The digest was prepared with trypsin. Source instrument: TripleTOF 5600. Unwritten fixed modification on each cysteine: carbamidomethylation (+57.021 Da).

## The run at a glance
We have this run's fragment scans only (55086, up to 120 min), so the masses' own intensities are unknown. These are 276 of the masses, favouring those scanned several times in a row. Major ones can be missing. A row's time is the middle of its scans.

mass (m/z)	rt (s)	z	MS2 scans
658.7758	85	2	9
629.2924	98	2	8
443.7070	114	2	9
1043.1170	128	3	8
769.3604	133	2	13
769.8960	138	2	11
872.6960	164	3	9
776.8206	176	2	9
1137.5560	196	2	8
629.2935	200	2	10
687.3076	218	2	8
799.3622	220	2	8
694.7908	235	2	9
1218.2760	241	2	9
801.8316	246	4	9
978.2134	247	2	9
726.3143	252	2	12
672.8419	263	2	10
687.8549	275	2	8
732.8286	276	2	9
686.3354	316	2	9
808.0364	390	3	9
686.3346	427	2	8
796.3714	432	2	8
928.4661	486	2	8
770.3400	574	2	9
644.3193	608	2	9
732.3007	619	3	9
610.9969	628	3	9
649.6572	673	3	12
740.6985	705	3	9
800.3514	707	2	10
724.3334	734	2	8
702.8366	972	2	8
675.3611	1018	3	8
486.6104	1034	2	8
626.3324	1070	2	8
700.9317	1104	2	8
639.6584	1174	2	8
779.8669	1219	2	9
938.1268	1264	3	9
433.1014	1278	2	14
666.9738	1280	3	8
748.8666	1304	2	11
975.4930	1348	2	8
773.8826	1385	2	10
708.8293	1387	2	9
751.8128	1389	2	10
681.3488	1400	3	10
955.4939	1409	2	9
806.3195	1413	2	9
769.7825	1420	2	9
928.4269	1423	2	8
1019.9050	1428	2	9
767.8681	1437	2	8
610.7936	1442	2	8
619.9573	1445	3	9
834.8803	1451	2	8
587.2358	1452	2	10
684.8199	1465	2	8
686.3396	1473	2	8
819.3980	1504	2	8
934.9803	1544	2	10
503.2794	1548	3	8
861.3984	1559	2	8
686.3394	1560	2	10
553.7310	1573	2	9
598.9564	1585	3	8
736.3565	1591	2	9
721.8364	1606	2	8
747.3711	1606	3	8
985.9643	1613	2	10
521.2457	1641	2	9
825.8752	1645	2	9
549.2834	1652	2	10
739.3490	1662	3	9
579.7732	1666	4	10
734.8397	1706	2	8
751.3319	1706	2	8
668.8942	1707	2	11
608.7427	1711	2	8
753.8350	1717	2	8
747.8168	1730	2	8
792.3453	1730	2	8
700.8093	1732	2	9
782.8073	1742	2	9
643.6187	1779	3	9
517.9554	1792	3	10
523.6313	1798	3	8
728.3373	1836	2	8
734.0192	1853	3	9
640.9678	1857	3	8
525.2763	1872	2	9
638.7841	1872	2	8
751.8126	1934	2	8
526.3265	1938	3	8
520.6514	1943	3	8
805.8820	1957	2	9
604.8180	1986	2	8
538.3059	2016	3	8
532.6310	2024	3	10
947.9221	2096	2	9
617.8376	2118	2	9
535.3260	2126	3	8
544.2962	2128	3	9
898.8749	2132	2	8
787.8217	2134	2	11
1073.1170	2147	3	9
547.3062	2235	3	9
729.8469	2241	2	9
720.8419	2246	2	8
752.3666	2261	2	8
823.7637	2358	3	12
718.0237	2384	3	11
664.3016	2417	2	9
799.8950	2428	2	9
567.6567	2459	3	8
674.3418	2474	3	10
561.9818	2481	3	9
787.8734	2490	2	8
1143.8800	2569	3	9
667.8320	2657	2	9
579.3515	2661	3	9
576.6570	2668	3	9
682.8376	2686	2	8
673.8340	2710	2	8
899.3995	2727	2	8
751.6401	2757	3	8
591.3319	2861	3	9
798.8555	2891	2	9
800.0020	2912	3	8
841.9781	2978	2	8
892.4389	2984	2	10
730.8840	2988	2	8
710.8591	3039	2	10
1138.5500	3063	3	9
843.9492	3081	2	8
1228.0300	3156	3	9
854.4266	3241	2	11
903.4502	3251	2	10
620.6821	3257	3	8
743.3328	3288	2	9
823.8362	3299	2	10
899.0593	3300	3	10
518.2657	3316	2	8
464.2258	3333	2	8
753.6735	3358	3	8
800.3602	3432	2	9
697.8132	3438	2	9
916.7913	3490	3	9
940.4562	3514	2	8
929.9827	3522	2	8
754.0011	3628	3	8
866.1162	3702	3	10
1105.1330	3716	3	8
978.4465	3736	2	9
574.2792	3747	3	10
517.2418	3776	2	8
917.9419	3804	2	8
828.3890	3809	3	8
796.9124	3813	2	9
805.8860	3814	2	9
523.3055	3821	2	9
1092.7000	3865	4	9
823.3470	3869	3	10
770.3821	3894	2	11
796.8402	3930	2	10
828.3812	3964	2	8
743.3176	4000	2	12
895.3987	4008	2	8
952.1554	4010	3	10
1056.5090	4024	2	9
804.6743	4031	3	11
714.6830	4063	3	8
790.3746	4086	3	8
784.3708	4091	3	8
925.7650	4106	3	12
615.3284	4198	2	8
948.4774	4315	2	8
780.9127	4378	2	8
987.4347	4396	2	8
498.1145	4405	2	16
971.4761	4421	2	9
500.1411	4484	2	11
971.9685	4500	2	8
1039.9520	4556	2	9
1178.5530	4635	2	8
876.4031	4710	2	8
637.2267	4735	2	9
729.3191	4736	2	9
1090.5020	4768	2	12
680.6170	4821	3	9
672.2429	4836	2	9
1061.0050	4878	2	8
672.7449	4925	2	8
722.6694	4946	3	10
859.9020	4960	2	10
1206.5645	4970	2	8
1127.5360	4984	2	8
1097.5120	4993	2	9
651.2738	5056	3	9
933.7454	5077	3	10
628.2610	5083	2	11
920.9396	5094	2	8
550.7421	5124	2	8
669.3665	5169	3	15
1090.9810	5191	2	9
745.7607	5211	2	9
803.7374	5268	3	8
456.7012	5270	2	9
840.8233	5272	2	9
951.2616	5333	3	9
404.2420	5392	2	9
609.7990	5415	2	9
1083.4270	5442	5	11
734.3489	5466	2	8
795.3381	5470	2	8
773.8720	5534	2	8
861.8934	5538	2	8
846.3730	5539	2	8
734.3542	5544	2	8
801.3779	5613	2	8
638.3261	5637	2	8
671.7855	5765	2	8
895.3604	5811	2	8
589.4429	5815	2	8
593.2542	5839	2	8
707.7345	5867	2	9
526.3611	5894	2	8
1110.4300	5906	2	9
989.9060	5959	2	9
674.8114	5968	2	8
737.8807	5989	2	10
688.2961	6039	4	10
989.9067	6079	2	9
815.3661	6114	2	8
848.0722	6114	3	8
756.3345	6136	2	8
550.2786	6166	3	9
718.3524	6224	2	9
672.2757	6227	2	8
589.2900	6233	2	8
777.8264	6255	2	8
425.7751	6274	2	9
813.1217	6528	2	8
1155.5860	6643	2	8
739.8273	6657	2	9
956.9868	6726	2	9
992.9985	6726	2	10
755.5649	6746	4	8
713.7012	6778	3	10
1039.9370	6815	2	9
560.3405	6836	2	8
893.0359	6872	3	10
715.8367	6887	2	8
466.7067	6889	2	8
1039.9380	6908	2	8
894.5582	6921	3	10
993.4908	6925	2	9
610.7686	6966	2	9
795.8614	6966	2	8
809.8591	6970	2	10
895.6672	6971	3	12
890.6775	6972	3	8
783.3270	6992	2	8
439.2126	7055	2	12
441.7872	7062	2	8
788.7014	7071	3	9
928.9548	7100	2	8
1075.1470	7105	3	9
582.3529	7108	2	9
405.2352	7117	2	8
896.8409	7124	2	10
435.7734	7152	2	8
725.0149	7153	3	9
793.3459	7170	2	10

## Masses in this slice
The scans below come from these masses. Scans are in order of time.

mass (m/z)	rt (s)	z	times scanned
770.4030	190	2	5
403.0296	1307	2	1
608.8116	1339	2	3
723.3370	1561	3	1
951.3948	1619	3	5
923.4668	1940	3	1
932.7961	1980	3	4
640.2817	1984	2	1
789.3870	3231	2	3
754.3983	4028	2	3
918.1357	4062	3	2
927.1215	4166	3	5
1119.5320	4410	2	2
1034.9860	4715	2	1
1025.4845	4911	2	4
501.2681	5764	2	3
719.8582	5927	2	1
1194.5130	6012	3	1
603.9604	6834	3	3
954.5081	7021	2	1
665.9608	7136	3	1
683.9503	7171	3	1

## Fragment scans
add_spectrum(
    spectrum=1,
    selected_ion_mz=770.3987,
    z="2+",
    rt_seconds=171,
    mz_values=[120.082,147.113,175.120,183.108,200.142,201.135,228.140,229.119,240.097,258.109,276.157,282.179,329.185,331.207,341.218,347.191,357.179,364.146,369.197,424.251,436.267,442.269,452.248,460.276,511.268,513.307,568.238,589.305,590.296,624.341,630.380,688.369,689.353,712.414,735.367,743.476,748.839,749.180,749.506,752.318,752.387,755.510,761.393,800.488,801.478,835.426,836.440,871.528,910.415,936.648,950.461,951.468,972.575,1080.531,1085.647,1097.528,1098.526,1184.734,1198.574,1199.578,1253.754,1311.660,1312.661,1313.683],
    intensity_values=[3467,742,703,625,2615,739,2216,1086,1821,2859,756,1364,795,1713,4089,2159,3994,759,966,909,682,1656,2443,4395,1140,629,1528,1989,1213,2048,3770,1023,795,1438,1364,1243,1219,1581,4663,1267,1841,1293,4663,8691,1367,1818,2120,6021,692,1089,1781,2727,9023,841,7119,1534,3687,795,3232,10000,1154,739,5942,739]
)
Labelled peaks: 147.113 y1, 276.157 y2, 347.191 y3, 460.276 y4, 630.380 y6, 743.476 y7, 800.488 y8, 871.528 y9, 436.267 y9²⁺, 972.575 y10, 1085.647 y11, 1184.734 y12, 568.238 b5, 910.415 b9, 1080.531 b11, 329.185 y3-H2O, 442.269 y4-H2O, 1253.754 y13-H2O, 258.109 b3-H3PO4, 357.179 b4-H3PO4, 761.393 parent-H2O²⁺
Candidate peptides:
1. T[+79.9663]SSVLTAGLGILAEK (prob. 30%)
2. TSS[+79.9663]VLTAGLGILAEK (prob. 30%)
3. TS[+79.9663]SVLTAGLGILAEK (prob. 30%)
The site of the modification is ambiguous.
Likely interfering peptide: NLLTFDFVEEGVR, charge 2, m/z 769.90; its peaks: 175.120 y1, 331.207 y3, 341.218 b3, 835.426 y7, 950.461 y8, 1097.528 y9, 1198.574 y10, 1311.660 y11

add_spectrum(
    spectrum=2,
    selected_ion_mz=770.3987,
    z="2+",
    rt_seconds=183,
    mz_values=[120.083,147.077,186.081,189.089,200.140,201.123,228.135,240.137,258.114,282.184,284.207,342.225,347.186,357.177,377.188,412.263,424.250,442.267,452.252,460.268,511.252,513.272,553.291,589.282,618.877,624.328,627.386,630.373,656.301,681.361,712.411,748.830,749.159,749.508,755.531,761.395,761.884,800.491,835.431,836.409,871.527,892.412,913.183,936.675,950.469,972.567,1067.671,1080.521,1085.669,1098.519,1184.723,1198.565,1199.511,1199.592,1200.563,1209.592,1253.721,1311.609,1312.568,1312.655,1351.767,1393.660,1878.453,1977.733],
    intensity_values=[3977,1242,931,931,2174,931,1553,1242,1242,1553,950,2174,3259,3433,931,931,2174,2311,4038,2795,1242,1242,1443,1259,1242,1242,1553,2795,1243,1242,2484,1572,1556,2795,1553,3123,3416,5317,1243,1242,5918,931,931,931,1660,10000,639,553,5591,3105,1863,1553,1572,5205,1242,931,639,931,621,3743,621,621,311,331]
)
Labelled peaks: 347.186 y3, 460.268 y4, 630.373 y6, 800.491 y8, 871.527 y9, 972.567 y10, 1085.669 y11, 1184.723 y12, 189.089 b2, 1080.521 b11, 442.267 y4-H2O, 1253.721 y13-H3PO4, 627.386 y13-H3PO4²⁺, 357.177 b4-H3PO4, 892.412 b9-H2O, 761.395 parent-H2O²⁺, 761.884 parent-NH3²⁺, 228.135 int GLG
Candidate peptides:
1. TSS[+79.9663]VLTAGLGILAEK (prob. 75%)
2. T[+79.9663]SSVLTAGLGILAEK (prob. 10%)
3. TS[+79.9663]SVLTAGLGILAEK (prob. 5%)
The site of the modification is ambiguous.

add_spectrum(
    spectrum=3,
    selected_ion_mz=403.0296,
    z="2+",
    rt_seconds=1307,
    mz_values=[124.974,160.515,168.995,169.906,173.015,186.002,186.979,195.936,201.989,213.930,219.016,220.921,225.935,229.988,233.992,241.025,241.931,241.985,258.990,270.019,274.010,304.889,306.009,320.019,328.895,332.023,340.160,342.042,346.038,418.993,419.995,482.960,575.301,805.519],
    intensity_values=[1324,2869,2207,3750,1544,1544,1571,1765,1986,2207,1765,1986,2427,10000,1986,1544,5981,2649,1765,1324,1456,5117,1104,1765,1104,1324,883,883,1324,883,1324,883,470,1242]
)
Labelled peaks: no ion series assigned
Candidate peptides: unassigned

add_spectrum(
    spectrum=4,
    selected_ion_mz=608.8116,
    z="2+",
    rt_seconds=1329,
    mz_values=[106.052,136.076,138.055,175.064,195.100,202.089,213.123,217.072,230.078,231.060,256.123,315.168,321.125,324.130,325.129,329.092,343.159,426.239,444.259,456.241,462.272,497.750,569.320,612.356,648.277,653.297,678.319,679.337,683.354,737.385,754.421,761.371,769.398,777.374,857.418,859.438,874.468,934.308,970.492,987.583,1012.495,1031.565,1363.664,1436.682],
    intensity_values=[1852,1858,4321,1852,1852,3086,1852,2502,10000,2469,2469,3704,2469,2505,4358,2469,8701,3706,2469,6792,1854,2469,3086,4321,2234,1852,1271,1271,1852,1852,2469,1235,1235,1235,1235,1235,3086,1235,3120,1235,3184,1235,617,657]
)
Labelled peaks: 106.052 y1, 761.371 y8, 874.468 y9, 230.078 b2, 343.159 b3, 456.241 b4, 569.320 b5, 754.421 b7, 1012.495 b10, 857.418 y9-NH3, 737.385 b7-NH3, 315.168 a3
Candidate peptides:
1. DNIIINANSGVS (prob. 99%)

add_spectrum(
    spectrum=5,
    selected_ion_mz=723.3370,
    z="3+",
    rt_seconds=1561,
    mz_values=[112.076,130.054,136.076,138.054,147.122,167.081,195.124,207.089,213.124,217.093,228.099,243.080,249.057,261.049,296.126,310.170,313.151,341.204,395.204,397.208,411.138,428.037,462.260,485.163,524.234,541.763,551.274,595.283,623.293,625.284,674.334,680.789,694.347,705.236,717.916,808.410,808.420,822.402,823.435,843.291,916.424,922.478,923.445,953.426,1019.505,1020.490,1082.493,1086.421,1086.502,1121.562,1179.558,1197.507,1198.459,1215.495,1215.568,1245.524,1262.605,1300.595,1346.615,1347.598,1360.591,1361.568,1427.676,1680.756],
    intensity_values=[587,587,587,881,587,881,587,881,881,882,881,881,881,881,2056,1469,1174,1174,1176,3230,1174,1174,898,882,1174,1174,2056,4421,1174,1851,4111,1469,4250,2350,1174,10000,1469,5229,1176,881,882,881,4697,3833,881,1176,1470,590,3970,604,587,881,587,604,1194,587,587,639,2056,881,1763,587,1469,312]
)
Labelled peaks: 310.170 y2, 397.208 y3, 808.420 y7, 923.445 y8, 1086.502 y9, 1215.568 y10, 1346.615 y11, 395.204 b4, 595.283 b6, 694.347 b7, 822.402 b8, 1082.493 b10, 623.293 b11²⁺, 1360.591 b12, 680.789 b12²⁺, 313.151 int PSQ, 136.076 Y immonium
Candidate peptides:
1. TGHVEAVQMEYDPSQVSYK (prob. 99%)

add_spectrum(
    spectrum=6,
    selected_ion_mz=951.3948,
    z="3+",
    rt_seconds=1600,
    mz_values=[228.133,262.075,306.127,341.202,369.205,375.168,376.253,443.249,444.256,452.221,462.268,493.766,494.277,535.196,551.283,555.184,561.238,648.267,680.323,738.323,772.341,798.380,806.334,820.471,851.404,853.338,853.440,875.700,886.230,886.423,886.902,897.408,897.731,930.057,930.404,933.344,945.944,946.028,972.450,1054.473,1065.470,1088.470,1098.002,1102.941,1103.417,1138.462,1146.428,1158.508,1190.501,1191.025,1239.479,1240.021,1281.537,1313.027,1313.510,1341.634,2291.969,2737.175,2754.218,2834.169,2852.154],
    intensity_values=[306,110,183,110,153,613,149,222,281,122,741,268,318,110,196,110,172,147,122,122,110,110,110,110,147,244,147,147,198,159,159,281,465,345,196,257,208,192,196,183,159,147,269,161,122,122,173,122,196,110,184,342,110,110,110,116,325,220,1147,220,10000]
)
Labelled peaks: 443.249 y7²⁺, 493.766 y8²⁺, 551.283 y9²⁺, 680.323 y11²⁺, 1102.941 y18²⁺, 2291.969 y19, 1313.027 y21²⁺, 228.133 b2, 375.168 b3, 561.238 b4, 1341.634 y11-H2O, 772.341 y13-H3PO4²⁺, 1190.501 y20-H3PO4²⁺, 930.057 parent-CH4SO³⁺, 2852.154 parent
Candidate peptides:
1. LNM[+15.9949]WSYGDVES[+79.9663]DEEDTPRRPM[+15.9949]GR (prob. 80%)
2. LNM[+15.9949]WSY[+79.9663]GDVESDEEDTPRRPM[+15.9949]GR (prob. 5%)
The site of the modification is ambiguous.

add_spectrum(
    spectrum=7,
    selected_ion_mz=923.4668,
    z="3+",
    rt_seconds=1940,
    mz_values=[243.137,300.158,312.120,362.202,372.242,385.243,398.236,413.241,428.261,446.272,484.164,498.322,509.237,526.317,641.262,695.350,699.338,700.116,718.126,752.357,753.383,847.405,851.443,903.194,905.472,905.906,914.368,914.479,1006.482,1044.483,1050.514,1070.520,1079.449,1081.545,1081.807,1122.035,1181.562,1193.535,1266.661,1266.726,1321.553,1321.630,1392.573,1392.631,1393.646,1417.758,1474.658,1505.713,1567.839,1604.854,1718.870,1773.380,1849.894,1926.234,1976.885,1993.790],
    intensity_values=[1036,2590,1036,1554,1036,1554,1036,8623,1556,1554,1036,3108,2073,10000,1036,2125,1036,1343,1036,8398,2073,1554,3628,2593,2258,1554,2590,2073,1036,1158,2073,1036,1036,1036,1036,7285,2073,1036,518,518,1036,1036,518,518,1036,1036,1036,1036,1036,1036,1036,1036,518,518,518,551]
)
Labelled peaks: 362.202 y3, 509.237 y4, 695.350 y6, 752.357 y7, 851.443 y8, 1050.514 y10, 1181.562 y11, 1122.035 y21²⁺, 300.158 b3, 413.241 b4, 526.317 b5, 1718.870 b16, 385.243 a4
Candidate peptides:
1. GLELIPSENFTSLSVMQAVGSVM[+15.9949]TNK (prob. 90%)

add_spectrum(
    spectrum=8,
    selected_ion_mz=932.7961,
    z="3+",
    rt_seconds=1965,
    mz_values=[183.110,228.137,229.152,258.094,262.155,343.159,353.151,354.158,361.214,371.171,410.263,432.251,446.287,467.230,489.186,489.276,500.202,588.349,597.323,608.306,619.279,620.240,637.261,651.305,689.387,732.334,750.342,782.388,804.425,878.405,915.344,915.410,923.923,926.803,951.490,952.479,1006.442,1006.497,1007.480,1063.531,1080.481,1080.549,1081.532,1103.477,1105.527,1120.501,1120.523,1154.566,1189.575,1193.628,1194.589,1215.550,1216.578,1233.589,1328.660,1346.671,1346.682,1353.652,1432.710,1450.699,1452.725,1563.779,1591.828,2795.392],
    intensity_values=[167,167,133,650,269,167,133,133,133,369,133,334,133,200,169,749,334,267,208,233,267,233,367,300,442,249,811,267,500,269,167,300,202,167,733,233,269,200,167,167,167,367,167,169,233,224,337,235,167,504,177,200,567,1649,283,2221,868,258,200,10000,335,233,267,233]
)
Labelled peaks: 262.155 y2, 361.214 y3, 432.251 y4, 489.276 y5, 588.349 y6, 689.387 y7, 804.425 y8, 951.490 y9, 1080.549 y10, 1193.628 y11, 597.323 y11²⁺, 1353.652 y12, 1450.699 y13, 1563.779 y14, 782.388 y14²⁺, 228.137 b2, 343.159 b3, 637.261 b5, 750.342 b6, 878.405 b7, 1120.501 b9, 1233.589 b10, 1346.682 b11, 1432.710 y13-H2O, 620.240 b5-NH3, 732.334 b6-H2O, 1103.477 b9-NH3, 1216.578 b10-NH3, 1328.660 b11-H2O, 926.803 parent-H2O³⁺, 371.171 int IPC
Candidate peptides:
1. QVDYMIQQNLIPCIEFDTVGAVSR (prob. 99%)

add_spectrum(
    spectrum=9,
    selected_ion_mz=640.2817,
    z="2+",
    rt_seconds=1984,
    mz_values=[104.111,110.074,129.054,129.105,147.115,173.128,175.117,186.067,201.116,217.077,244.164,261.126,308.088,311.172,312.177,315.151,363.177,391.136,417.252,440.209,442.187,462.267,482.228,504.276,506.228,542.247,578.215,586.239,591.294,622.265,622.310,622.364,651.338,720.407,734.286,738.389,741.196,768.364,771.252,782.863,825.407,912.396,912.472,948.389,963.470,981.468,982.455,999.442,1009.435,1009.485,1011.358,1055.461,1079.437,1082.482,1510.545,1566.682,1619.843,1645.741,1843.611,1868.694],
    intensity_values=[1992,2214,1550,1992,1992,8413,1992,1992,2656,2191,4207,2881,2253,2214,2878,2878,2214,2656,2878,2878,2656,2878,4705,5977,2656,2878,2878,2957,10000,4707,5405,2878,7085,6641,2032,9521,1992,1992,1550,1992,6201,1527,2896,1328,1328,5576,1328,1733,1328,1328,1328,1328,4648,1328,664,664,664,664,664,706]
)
Labelled peaks: 175.117 y1, 417.252 y3, 504.276 y4, 651.338 y5, 738.389 y6, 825.407 y7, 1079.437 y9, 981.468 y9-H3PO4, 173.128 a2, 591.294 parent-H3PO4²⁺
Candidate peptides:
1. SLSS[+79.9663]SSFSIER (prob. 75%)
2. SLS[+79.9663]SSSFSIER (prob. 20%)
The site of the modification is ambiguous.

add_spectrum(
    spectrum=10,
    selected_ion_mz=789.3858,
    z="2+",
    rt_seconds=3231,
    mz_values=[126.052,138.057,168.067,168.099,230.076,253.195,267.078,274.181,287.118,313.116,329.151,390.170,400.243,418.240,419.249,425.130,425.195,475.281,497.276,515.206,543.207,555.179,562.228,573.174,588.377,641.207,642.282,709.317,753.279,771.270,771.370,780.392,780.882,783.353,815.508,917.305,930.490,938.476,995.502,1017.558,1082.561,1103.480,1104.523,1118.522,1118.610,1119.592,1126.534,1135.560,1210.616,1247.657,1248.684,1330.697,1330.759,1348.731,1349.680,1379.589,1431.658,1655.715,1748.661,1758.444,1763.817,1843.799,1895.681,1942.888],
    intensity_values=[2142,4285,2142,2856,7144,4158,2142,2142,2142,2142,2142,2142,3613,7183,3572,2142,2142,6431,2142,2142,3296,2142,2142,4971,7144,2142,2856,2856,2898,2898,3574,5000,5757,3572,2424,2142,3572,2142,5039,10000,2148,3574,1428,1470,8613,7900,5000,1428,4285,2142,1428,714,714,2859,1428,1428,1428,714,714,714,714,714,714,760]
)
Labelled peaks: 475.281 y4, 588.377 y5, 815.508 y7, 1017.558 y9, 1118.610 y10, 1247.657 y11, 230.076 b2, 1103.480 b10, 1431.658 b13, 1330.697 y12-H2O, 313.116 b3-H2O, 543.207 b5-H2O, 780.392 parent-H2O²⁺, 780.882 parent-NH3²⁺
Candidate peptides:
1. NDTETSDNILSQLK (prob. 99%)

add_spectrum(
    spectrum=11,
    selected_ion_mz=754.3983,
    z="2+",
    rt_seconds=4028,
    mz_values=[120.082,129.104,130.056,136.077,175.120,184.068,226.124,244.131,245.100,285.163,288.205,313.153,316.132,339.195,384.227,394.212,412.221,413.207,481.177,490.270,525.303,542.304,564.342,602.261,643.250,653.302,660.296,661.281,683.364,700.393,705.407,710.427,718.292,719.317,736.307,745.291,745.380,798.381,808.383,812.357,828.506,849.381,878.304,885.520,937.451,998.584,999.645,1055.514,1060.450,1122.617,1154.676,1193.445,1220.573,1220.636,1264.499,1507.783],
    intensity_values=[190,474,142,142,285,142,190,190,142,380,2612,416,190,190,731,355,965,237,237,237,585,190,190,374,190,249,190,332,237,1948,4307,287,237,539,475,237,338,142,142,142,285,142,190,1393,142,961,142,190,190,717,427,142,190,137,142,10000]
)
Labelled peaks: 175.120 y1, 288.205 y2, 490.270 y4, 700.393 y6, 828.506 y7, 885.520 y8, 998.584 y9, 1154.676 y11, 808.383 b8, 1220.573 b12, 683.364 y6-NH3, 313.153 b4-H3PO4, 412.221 b5-H3PO4, 525.303 b6-H3PO4, 710.427 b8-H3PO4, 1122.617 b12-H3PO4, 705.407 parent-H3PO4²⁺, 745.380 parent-H2O²⁺, 1507.783 parent, 244.131 int VSG
Candidate peptides:
1. S[+79.9663]VSGVLGKPLSDIR (prob. 90%)
2. SVS[+79.9663]GVLGKPLSDIR (prob. 5%)
The site of the modification is ambiguous.

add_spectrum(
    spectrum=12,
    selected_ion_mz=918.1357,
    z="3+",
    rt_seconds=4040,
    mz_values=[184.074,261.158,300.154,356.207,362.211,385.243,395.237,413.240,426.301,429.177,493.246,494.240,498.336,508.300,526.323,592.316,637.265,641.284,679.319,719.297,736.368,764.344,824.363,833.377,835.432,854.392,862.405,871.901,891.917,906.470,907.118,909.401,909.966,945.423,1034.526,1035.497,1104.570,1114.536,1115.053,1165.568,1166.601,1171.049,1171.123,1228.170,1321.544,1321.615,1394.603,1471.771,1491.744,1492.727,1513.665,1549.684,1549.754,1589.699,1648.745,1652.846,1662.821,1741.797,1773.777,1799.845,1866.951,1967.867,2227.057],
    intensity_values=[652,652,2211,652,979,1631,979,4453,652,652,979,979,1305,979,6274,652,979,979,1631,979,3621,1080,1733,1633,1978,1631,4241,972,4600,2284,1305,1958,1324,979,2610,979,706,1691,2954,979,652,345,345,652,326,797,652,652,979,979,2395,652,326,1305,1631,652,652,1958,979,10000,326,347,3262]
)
Compared with scan 7, this peptide measures about 15.99 Da lighter. Shared peaks include that scan's b3, b4 and b5. Shifted by that mass: that scan's y4 to 493.246, y7 to 736.368, y8 to 835.432, y10 to 1034.526, y11 to 1165.568.
Labelled peaks: 261.158 y2, 493.246 y4, 592.316 y5, 736.368 y7, 835.432 y8, 906.470 y9, 1034.526 y10, 1165.568 y11, 1652.846 y16, 2227.057 y21, 300.154 b3, 413.240 b4, 526.323 b5, 395.237 b4-H2O, 385.243 a4
Candidate peptides:
1. GLELIPSENFTSLSVMQAVGSVMTNK (prob. 90%)

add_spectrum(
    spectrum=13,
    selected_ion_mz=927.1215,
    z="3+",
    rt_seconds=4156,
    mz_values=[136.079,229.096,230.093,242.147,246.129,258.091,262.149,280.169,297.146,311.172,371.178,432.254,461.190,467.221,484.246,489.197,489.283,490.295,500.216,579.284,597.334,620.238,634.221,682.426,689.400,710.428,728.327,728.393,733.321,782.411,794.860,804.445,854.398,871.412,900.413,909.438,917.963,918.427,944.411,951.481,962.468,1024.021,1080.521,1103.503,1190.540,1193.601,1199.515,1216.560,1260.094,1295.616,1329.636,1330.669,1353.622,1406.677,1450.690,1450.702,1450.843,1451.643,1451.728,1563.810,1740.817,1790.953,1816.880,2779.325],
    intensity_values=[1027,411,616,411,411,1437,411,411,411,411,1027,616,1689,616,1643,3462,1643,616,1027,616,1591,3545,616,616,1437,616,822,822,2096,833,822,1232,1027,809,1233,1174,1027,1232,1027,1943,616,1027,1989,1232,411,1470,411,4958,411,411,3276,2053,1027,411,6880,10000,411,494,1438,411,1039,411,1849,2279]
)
Relative to scan 8, the neutral mass is about 17.02 Da lighter. Shared peaks include that scan's y2, y4, y5, y7, y9, y12, y13 and y14. Shifted by that mass: scan 8's b5 to 620.238, b6 to 733.321, b10 to 1216.560, b11 to 1329.636.
Labelled peaks: 262.149 y2, 432.254 y4, 489.283 y5, 689.400 y7, 951.481 y9, 1080.521 y10, 1193.601 y11, 1353.622 y12, 1450.702 y13, 1563.810 y14, 782.411 y14²⁺, 1024.021 y18²⁺, 489.197 b4, 620.238 b5, 733.321 b6, 1103.503 b9, 1216.560 b10, 1329.636 b11, 2779.325 parent, 230.093 int PC-CO, 258.091 int PC, 500.216 int PCIE
Candidate peptides:
1. [-17.0265]-QVDYMIQQNLIPCIEFDTVGAVSR (prob. 99%)

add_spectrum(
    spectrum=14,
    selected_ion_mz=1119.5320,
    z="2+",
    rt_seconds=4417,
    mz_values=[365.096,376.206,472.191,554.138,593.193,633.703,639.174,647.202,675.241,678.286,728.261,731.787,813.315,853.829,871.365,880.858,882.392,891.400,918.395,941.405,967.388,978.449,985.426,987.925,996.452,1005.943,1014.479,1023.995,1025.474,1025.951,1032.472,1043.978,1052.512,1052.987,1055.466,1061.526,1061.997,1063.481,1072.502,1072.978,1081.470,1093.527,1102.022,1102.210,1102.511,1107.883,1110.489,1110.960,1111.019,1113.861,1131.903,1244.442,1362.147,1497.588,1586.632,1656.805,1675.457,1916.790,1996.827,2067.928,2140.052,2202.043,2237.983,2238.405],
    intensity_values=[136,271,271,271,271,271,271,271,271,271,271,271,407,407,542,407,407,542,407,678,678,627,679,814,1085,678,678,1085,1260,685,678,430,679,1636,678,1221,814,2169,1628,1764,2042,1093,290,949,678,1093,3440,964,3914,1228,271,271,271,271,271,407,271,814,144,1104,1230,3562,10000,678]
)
Labelled peaks: no ion series assigned
Candidate peptides: unassigned

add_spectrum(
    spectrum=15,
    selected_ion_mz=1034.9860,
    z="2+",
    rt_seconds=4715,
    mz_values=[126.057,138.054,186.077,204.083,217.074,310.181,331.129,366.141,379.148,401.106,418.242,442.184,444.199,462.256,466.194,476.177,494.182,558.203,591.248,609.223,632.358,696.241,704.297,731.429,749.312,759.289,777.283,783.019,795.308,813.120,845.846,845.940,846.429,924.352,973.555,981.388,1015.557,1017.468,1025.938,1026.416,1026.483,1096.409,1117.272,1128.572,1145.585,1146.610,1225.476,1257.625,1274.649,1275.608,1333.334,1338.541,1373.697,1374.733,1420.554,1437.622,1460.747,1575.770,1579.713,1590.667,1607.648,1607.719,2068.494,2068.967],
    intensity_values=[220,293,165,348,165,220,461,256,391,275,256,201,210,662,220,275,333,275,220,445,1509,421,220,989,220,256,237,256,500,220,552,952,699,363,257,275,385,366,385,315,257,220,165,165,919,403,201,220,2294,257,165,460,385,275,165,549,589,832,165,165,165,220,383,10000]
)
Labelled peaks: 462.256 y4, 632.358 y6, 731.429 y7, 973.555 y9, 1145.585 y11, 1274.649 y12, 1373.697 y13, 1460.747 y14, 1575.770 y15, 331.129 b4, 494.182 b5, 609.223 b6, 696.241 b7, 795.308 b8, 924.352 b9, 981.388 b10, 1096.409 b11, 1338.541 b13, 1437.622 b14, 1607.719 b16, 1128.572 y11-NH3, 1257.625 y12-NH3, 476.177 b5-H2O, 466.194 a5, 1579.713 a16, 1026.483 parent-NH3²⁺
Candidate peptides:
1. DSAGYDSVEGDEIVGLTDVK (prob. 99%)

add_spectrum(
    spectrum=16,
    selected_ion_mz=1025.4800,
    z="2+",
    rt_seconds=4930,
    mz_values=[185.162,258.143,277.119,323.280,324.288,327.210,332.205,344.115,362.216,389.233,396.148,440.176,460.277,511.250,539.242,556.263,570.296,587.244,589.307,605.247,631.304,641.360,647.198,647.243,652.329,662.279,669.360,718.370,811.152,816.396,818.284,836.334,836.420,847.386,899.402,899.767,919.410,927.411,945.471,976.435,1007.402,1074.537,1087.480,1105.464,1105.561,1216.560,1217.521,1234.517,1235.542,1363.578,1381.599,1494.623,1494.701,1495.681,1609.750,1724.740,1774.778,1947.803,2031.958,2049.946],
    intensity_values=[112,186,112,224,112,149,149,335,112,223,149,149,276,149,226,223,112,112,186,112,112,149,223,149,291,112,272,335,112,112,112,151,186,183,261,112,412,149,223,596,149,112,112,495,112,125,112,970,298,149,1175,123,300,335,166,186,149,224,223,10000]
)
Labelled peaks: 389.233 y3, 460.277 y4, 718.370 y6, 976.435 y8, 1234.517 y10, 1381.599 y11, 1494.701 y12, 919.410 y15²⁺, 556.263 b5, 669.360 b6, 945.471 b8, 1774.778 b15, 258.143 y2-H2O, 1087.480 y9-H2O, 1217.521 y10-NH3, 1363.578 y11-H2O, 539.242 b5-NH3, 652.329 b6-NH3, 185.162 a2, 641.360 a6, 2049.946 parent
Candidate peptides:
1. LVNNDLFEEEEEEALEK (prob. 99%)

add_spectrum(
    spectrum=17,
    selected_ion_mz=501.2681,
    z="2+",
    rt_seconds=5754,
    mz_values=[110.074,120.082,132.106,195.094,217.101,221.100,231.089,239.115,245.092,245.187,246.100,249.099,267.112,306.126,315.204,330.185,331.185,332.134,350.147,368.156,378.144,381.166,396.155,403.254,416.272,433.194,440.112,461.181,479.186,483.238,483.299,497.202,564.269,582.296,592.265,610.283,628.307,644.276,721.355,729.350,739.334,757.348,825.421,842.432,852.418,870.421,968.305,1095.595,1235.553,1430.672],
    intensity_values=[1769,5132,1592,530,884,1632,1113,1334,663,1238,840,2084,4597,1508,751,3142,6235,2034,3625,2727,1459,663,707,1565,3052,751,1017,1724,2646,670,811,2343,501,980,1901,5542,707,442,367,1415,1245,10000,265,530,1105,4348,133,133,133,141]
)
Labelled peaks: no ion series assigned
Candidate peptides: no confident match

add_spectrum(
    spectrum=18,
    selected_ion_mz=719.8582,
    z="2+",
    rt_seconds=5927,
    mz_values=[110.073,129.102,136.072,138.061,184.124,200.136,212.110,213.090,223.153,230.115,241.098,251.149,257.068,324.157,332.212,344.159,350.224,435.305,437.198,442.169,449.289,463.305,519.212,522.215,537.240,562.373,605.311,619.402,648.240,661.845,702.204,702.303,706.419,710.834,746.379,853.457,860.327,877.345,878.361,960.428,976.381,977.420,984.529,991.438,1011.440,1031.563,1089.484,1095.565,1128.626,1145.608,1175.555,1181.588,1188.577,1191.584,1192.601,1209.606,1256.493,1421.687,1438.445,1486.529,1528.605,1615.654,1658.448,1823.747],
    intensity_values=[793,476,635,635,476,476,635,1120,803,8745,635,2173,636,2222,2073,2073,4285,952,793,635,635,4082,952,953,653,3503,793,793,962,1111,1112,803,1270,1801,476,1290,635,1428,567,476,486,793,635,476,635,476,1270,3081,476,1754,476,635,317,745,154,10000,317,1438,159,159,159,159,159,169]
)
Labelled peaks: 230.115 y2, 344.159 y3, 877.345 y9, 1089.484 y11, 1188.577 y12, 251.149 b2, 350.224 b3, 463.305 b4, 562.373 b5, 619.402 b6, 706.419 b7, 853.457 b8, 1095.565 b11, 1209.606 b12, 605.311 b12²⁺, 213.090 y2-NH3, 860.327 y9-NH3, 332.212 b3-H2O, 1031.563 b11-CH4SO, 1145.608 b12-CH4SO, 1191.584 b12-H2O, 1192.601 b12-NH3, 223.153 a2, 110.073 H immonium
Candidate peptides:
1. HIVIVGSM[+15.9949]GGQNPN (prob. 50%)
2. HIVLVGSM[+15.9949]GGQNPN (prob. 50%)
These differ only by I and L, which have the same mass.

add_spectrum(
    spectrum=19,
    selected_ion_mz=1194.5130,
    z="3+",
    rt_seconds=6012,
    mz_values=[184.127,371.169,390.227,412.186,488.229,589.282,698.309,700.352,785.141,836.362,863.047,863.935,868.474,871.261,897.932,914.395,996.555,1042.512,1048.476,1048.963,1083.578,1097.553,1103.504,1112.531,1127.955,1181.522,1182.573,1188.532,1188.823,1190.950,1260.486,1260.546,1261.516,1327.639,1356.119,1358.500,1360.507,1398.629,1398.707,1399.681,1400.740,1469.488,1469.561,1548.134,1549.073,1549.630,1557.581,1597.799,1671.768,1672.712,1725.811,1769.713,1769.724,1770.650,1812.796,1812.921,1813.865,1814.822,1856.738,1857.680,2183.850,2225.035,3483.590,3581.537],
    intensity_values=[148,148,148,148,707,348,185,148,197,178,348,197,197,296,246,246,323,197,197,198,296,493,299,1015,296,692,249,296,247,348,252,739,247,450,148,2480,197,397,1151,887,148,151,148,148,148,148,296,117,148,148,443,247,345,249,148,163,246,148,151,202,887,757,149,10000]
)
Labelled peaks: 488.229 y4, 589.282 y5, 1358.500 y12, 1557.581 y14, 1856.738 y17, 2183.850 y20, 1127.955 y21²⁺, 868.474 b9, 996.555 b10, 1083.578 b11, 1327.639 b13, 1398.707 b14, 1725.811 b17, 1048.476 b21²⁺, 1112.531 b22²⁺, 1356.119 b27²⁺, 1260.546 y12-H3PO4, 836.362 y16-H3PO4²⁺, 390.227 b8-H2O²⁺, 897.932 b18-H2O²⁺, 1103.504 b22-H2O²⁺, 1188.532 parent-H2O³⁺, 1188.823 parent-NH3³⁺, 3581.537 parent, 412.186 int PDAQ
Candidate peptides:
1. VGTVKPNTAQSEDAPTESPDAQPSSSES[+79.9663]DTPKDE (prob. 40%)
2. VGTVKPNTAQSEDAPTESPDAQPSSS[+79.9663]ESDTPKDE (prob. 20%)
3. VGTVKPNTAQSEDAPTESPDAQPSS[+79.9663]SESDTPKDE (prob. 15%)
4. VGTVKPNTAQSEDAPTESPDAQPS[+79.9663]SSESDTPKDE (prob. 10%)
The site of the modification is ambiguous.

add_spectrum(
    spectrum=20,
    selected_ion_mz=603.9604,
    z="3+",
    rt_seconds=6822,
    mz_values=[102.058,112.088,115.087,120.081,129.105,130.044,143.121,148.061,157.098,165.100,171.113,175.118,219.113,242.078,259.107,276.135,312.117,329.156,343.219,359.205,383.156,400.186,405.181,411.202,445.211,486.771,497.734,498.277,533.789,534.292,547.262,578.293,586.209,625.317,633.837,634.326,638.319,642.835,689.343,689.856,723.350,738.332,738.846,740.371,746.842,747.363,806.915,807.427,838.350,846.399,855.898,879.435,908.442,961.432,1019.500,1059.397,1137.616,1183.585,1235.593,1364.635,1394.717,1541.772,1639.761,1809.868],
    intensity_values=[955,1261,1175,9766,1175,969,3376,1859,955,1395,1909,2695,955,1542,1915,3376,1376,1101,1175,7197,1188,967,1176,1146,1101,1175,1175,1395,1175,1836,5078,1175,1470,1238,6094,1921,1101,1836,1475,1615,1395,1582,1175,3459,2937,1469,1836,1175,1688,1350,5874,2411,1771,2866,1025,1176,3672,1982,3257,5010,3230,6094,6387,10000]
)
Labelled peaks: 175.118 y1, 359.205 y3, 838.350 y7, 497.734 y8²⁺, 547.262 y9²⁺, 1235.593 y11, 1364.635 y12, 746.842 y13²⁺, 1639.761 y14, 855.898 y15²⁺, 171.113 b2, 486.771 b9²⁺, 642.835 b12²⁺, 740.371 y7-H3PO4, 498.277 y9-H3PO4²⁺, 533.789 y10-H3PO4²⁺, 1137.616 y11-H3PO4, 1394.717 y13-H3PO4, 738.332 y13-NH3²⁺, 1541.772 y14-H3PO4, 806.915 y15-H3PO4²⁺, 633.837 b12-H2O²⁺, 634.326 b12-NH3²⁺, 1809.868 parent, 219.113 int AF, 276.135 int FQ, 400.186 int QEAA, 405.181 int FQE, 112.088 R-NH3 immonium, 120.081 F immonium
Candidate peptides:
1. VAFQEAAVRPSQS[+79.9663]PSR (prob. 95%)

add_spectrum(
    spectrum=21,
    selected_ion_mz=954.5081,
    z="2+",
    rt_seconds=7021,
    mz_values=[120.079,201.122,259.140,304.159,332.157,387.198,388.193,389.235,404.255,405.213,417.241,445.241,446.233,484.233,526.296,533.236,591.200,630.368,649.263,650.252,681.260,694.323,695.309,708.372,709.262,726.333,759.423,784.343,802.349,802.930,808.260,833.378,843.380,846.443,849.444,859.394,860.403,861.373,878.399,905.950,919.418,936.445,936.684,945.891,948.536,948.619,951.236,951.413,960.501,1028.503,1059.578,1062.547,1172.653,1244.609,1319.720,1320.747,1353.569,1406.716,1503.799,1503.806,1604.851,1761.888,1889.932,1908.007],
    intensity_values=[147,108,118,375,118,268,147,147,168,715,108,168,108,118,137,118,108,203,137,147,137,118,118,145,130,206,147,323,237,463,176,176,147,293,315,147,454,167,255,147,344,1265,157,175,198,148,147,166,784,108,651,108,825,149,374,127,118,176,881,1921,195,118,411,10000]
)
Labelled peaks: 389.235 y3, 759.423 y6, 846.443 y7, 960.501 y8, 1059.578 y9, 1172.653 y10, 1319.720 y11, 1503.806 y13, 1604.851 y14, 802.930 y14²⁺, 405.213 b4, 849.444 b8, 948.536 b9, 1062.547 b10, 1406.716 b13, 1761.888 b16, 387.198 b4-H2O, 1908.007 parent, 445.241 int PSFL, 120.079 F immonium
Candidate peptides:
1. FGVTPSFLVNSEQLEIK (prob. 99%)

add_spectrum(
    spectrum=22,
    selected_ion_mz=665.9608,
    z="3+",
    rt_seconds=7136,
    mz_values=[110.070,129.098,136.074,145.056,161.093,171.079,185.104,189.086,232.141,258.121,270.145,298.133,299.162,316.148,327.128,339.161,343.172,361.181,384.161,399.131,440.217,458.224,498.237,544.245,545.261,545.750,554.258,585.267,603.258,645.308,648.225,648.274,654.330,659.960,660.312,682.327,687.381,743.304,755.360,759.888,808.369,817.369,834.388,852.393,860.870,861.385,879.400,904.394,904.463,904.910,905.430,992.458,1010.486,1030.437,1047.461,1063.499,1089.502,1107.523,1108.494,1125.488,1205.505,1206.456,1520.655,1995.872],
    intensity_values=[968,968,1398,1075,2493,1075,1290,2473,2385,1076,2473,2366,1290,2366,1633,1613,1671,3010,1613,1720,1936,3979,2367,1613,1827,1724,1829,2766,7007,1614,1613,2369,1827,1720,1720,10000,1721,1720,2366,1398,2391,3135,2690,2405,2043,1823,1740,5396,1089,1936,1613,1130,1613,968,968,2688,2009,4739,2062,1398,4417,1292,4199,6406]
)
Labelled peaks: 232.141 y2, 361.181 y3, 498.237 y4, 585.267 y5, 682.327 y6, 1205.505 y11, 603.258 y11²⁺, 1520.655 y14, 817.369 y15²⁺, 860.870 y16²⁺, 904.394 y17²⁺, 189.086 b2, 343.172 y3-H2O, 852.393 y8-H3PO4, 1107.523 y11-H3PO4, 554.258 y11-H3PO4²⁺, 654.330 y13-H3PO4²⁺, 808.369 y15-H2O²⁺, 171.079 b2-H2O, 458.224 b5-H2O, 161.093 a2, 659.960 parent-H2O³⁺, 1995.872 parent, 316.148 int SLD, 110.070 H immonium
Candidate peptides:
1. TSSSLDSLPSATS[+79.9663]PSHEGR (prob. 85%)
2. TSSSLDSLPSAT[+79.9663]SPSHEGR (prob. 10%)
The site of the modification is ambiguous.

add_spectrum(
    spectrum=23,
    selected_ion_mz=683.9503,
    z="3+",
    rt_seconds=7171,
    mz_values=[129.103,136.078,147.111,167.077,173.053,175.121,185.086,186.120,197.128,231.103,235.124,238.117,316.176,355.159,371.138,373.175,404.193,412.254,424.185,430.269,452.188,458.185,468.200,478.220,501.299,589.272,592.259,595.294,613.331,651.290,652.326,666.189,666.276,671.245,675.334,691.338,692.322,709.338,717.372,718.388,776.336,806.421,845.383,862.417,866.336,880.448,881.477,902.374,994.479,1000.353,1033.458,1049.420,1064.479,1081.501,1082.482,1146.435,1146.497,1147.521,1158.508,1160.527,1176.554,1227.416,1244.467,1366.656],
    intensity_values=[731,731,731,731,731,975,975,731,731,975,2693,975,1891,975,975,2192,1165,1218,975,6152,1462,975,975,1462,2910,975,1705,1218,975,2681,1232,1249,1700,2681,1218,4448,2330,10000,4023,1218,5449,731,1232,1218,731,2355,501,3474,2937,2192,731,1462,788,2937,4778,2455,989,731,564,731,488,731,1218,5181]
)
Labelled peaks: 175.121 y1, 592.259 y5, 776.336 y7, 1000.353 y9, 1244.467 y11, 671.245 y12²⁺, 595.294 b5, 652.326 b6, 709.338 b7, 902.374 y9-H3PO4, 1049.420 y10-H3PO4, 1227.416 y11-NH3, 316.176 b3-H2O, 691.338 b7-H2O, 692.322 b7-NH3, 1033.458 b10-NH3, 651.290 parent-H3PO4³⁺
Candidate peptides:
1. HPVFNGGPPM[+15.9949]GS[+79.9663]PSNGMDR (prob. 99%)

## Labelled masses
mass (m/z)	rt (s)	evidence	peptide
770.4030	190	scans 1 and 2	TSS[+79.9663]VLTAGLGILAEK (site uncertain)
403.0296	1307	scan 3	not assigned
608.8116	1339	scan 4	DNIIINANSGVS
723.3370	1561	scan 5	TGHVEAVQMEYDPSQVSYK
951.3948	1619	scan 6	LNM[+15.9949]WSYGDVES[+79.9663]DEEDTPRRPM[+15.9949]GR (site uncertain)
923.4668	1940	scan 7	GLELIPSENFTSLSVMQAVGSVM[+15.9949]TNK
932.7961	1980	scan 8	QVDYMIQQNLIPCIEFDTVGAVSR
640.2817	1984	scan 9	SLSS[+79.9663]SSFSIER (site uncertain)
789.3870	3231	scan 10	NDTETSDNILSQLK
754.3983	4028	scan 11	S[+79.9663]VSGVLGKPLSDIR (site uncertain)
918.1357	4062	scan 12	GLELIPSENFTSLSVMQAVGSVMTNK
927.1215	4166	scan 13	[-17.0265]-QVDYMIQQNLIPCIEFDTVGAVSR
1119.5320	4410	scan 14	not assigned
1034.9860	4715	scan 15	DSAGYDSVEGDEIVGLTDVK
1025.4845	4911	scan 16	LVNNDLFEEEEEEALEK
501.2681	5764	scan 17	not assigned
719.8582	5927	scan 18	HIVIVGSM[+15.9949]GGQNPN (I or L uncertain)
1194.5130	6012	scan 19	VGTVKPNTAQSEDAPTESPDAQPSSSES[+79.9663]DTPKDE (site uncertain)
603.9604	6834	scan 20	VAFQEAAVRPSQS[+79.9663]PSR
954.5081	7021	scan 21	FGVTPSFLVNSEQLEIK
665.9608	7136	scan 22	TSSSLDSLPSATS[+79.9663]PSHEGR (site uncertain)
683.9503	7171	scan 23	HPVFNGGPPM[+15.9949]GS[+79.9663]PSNGMDR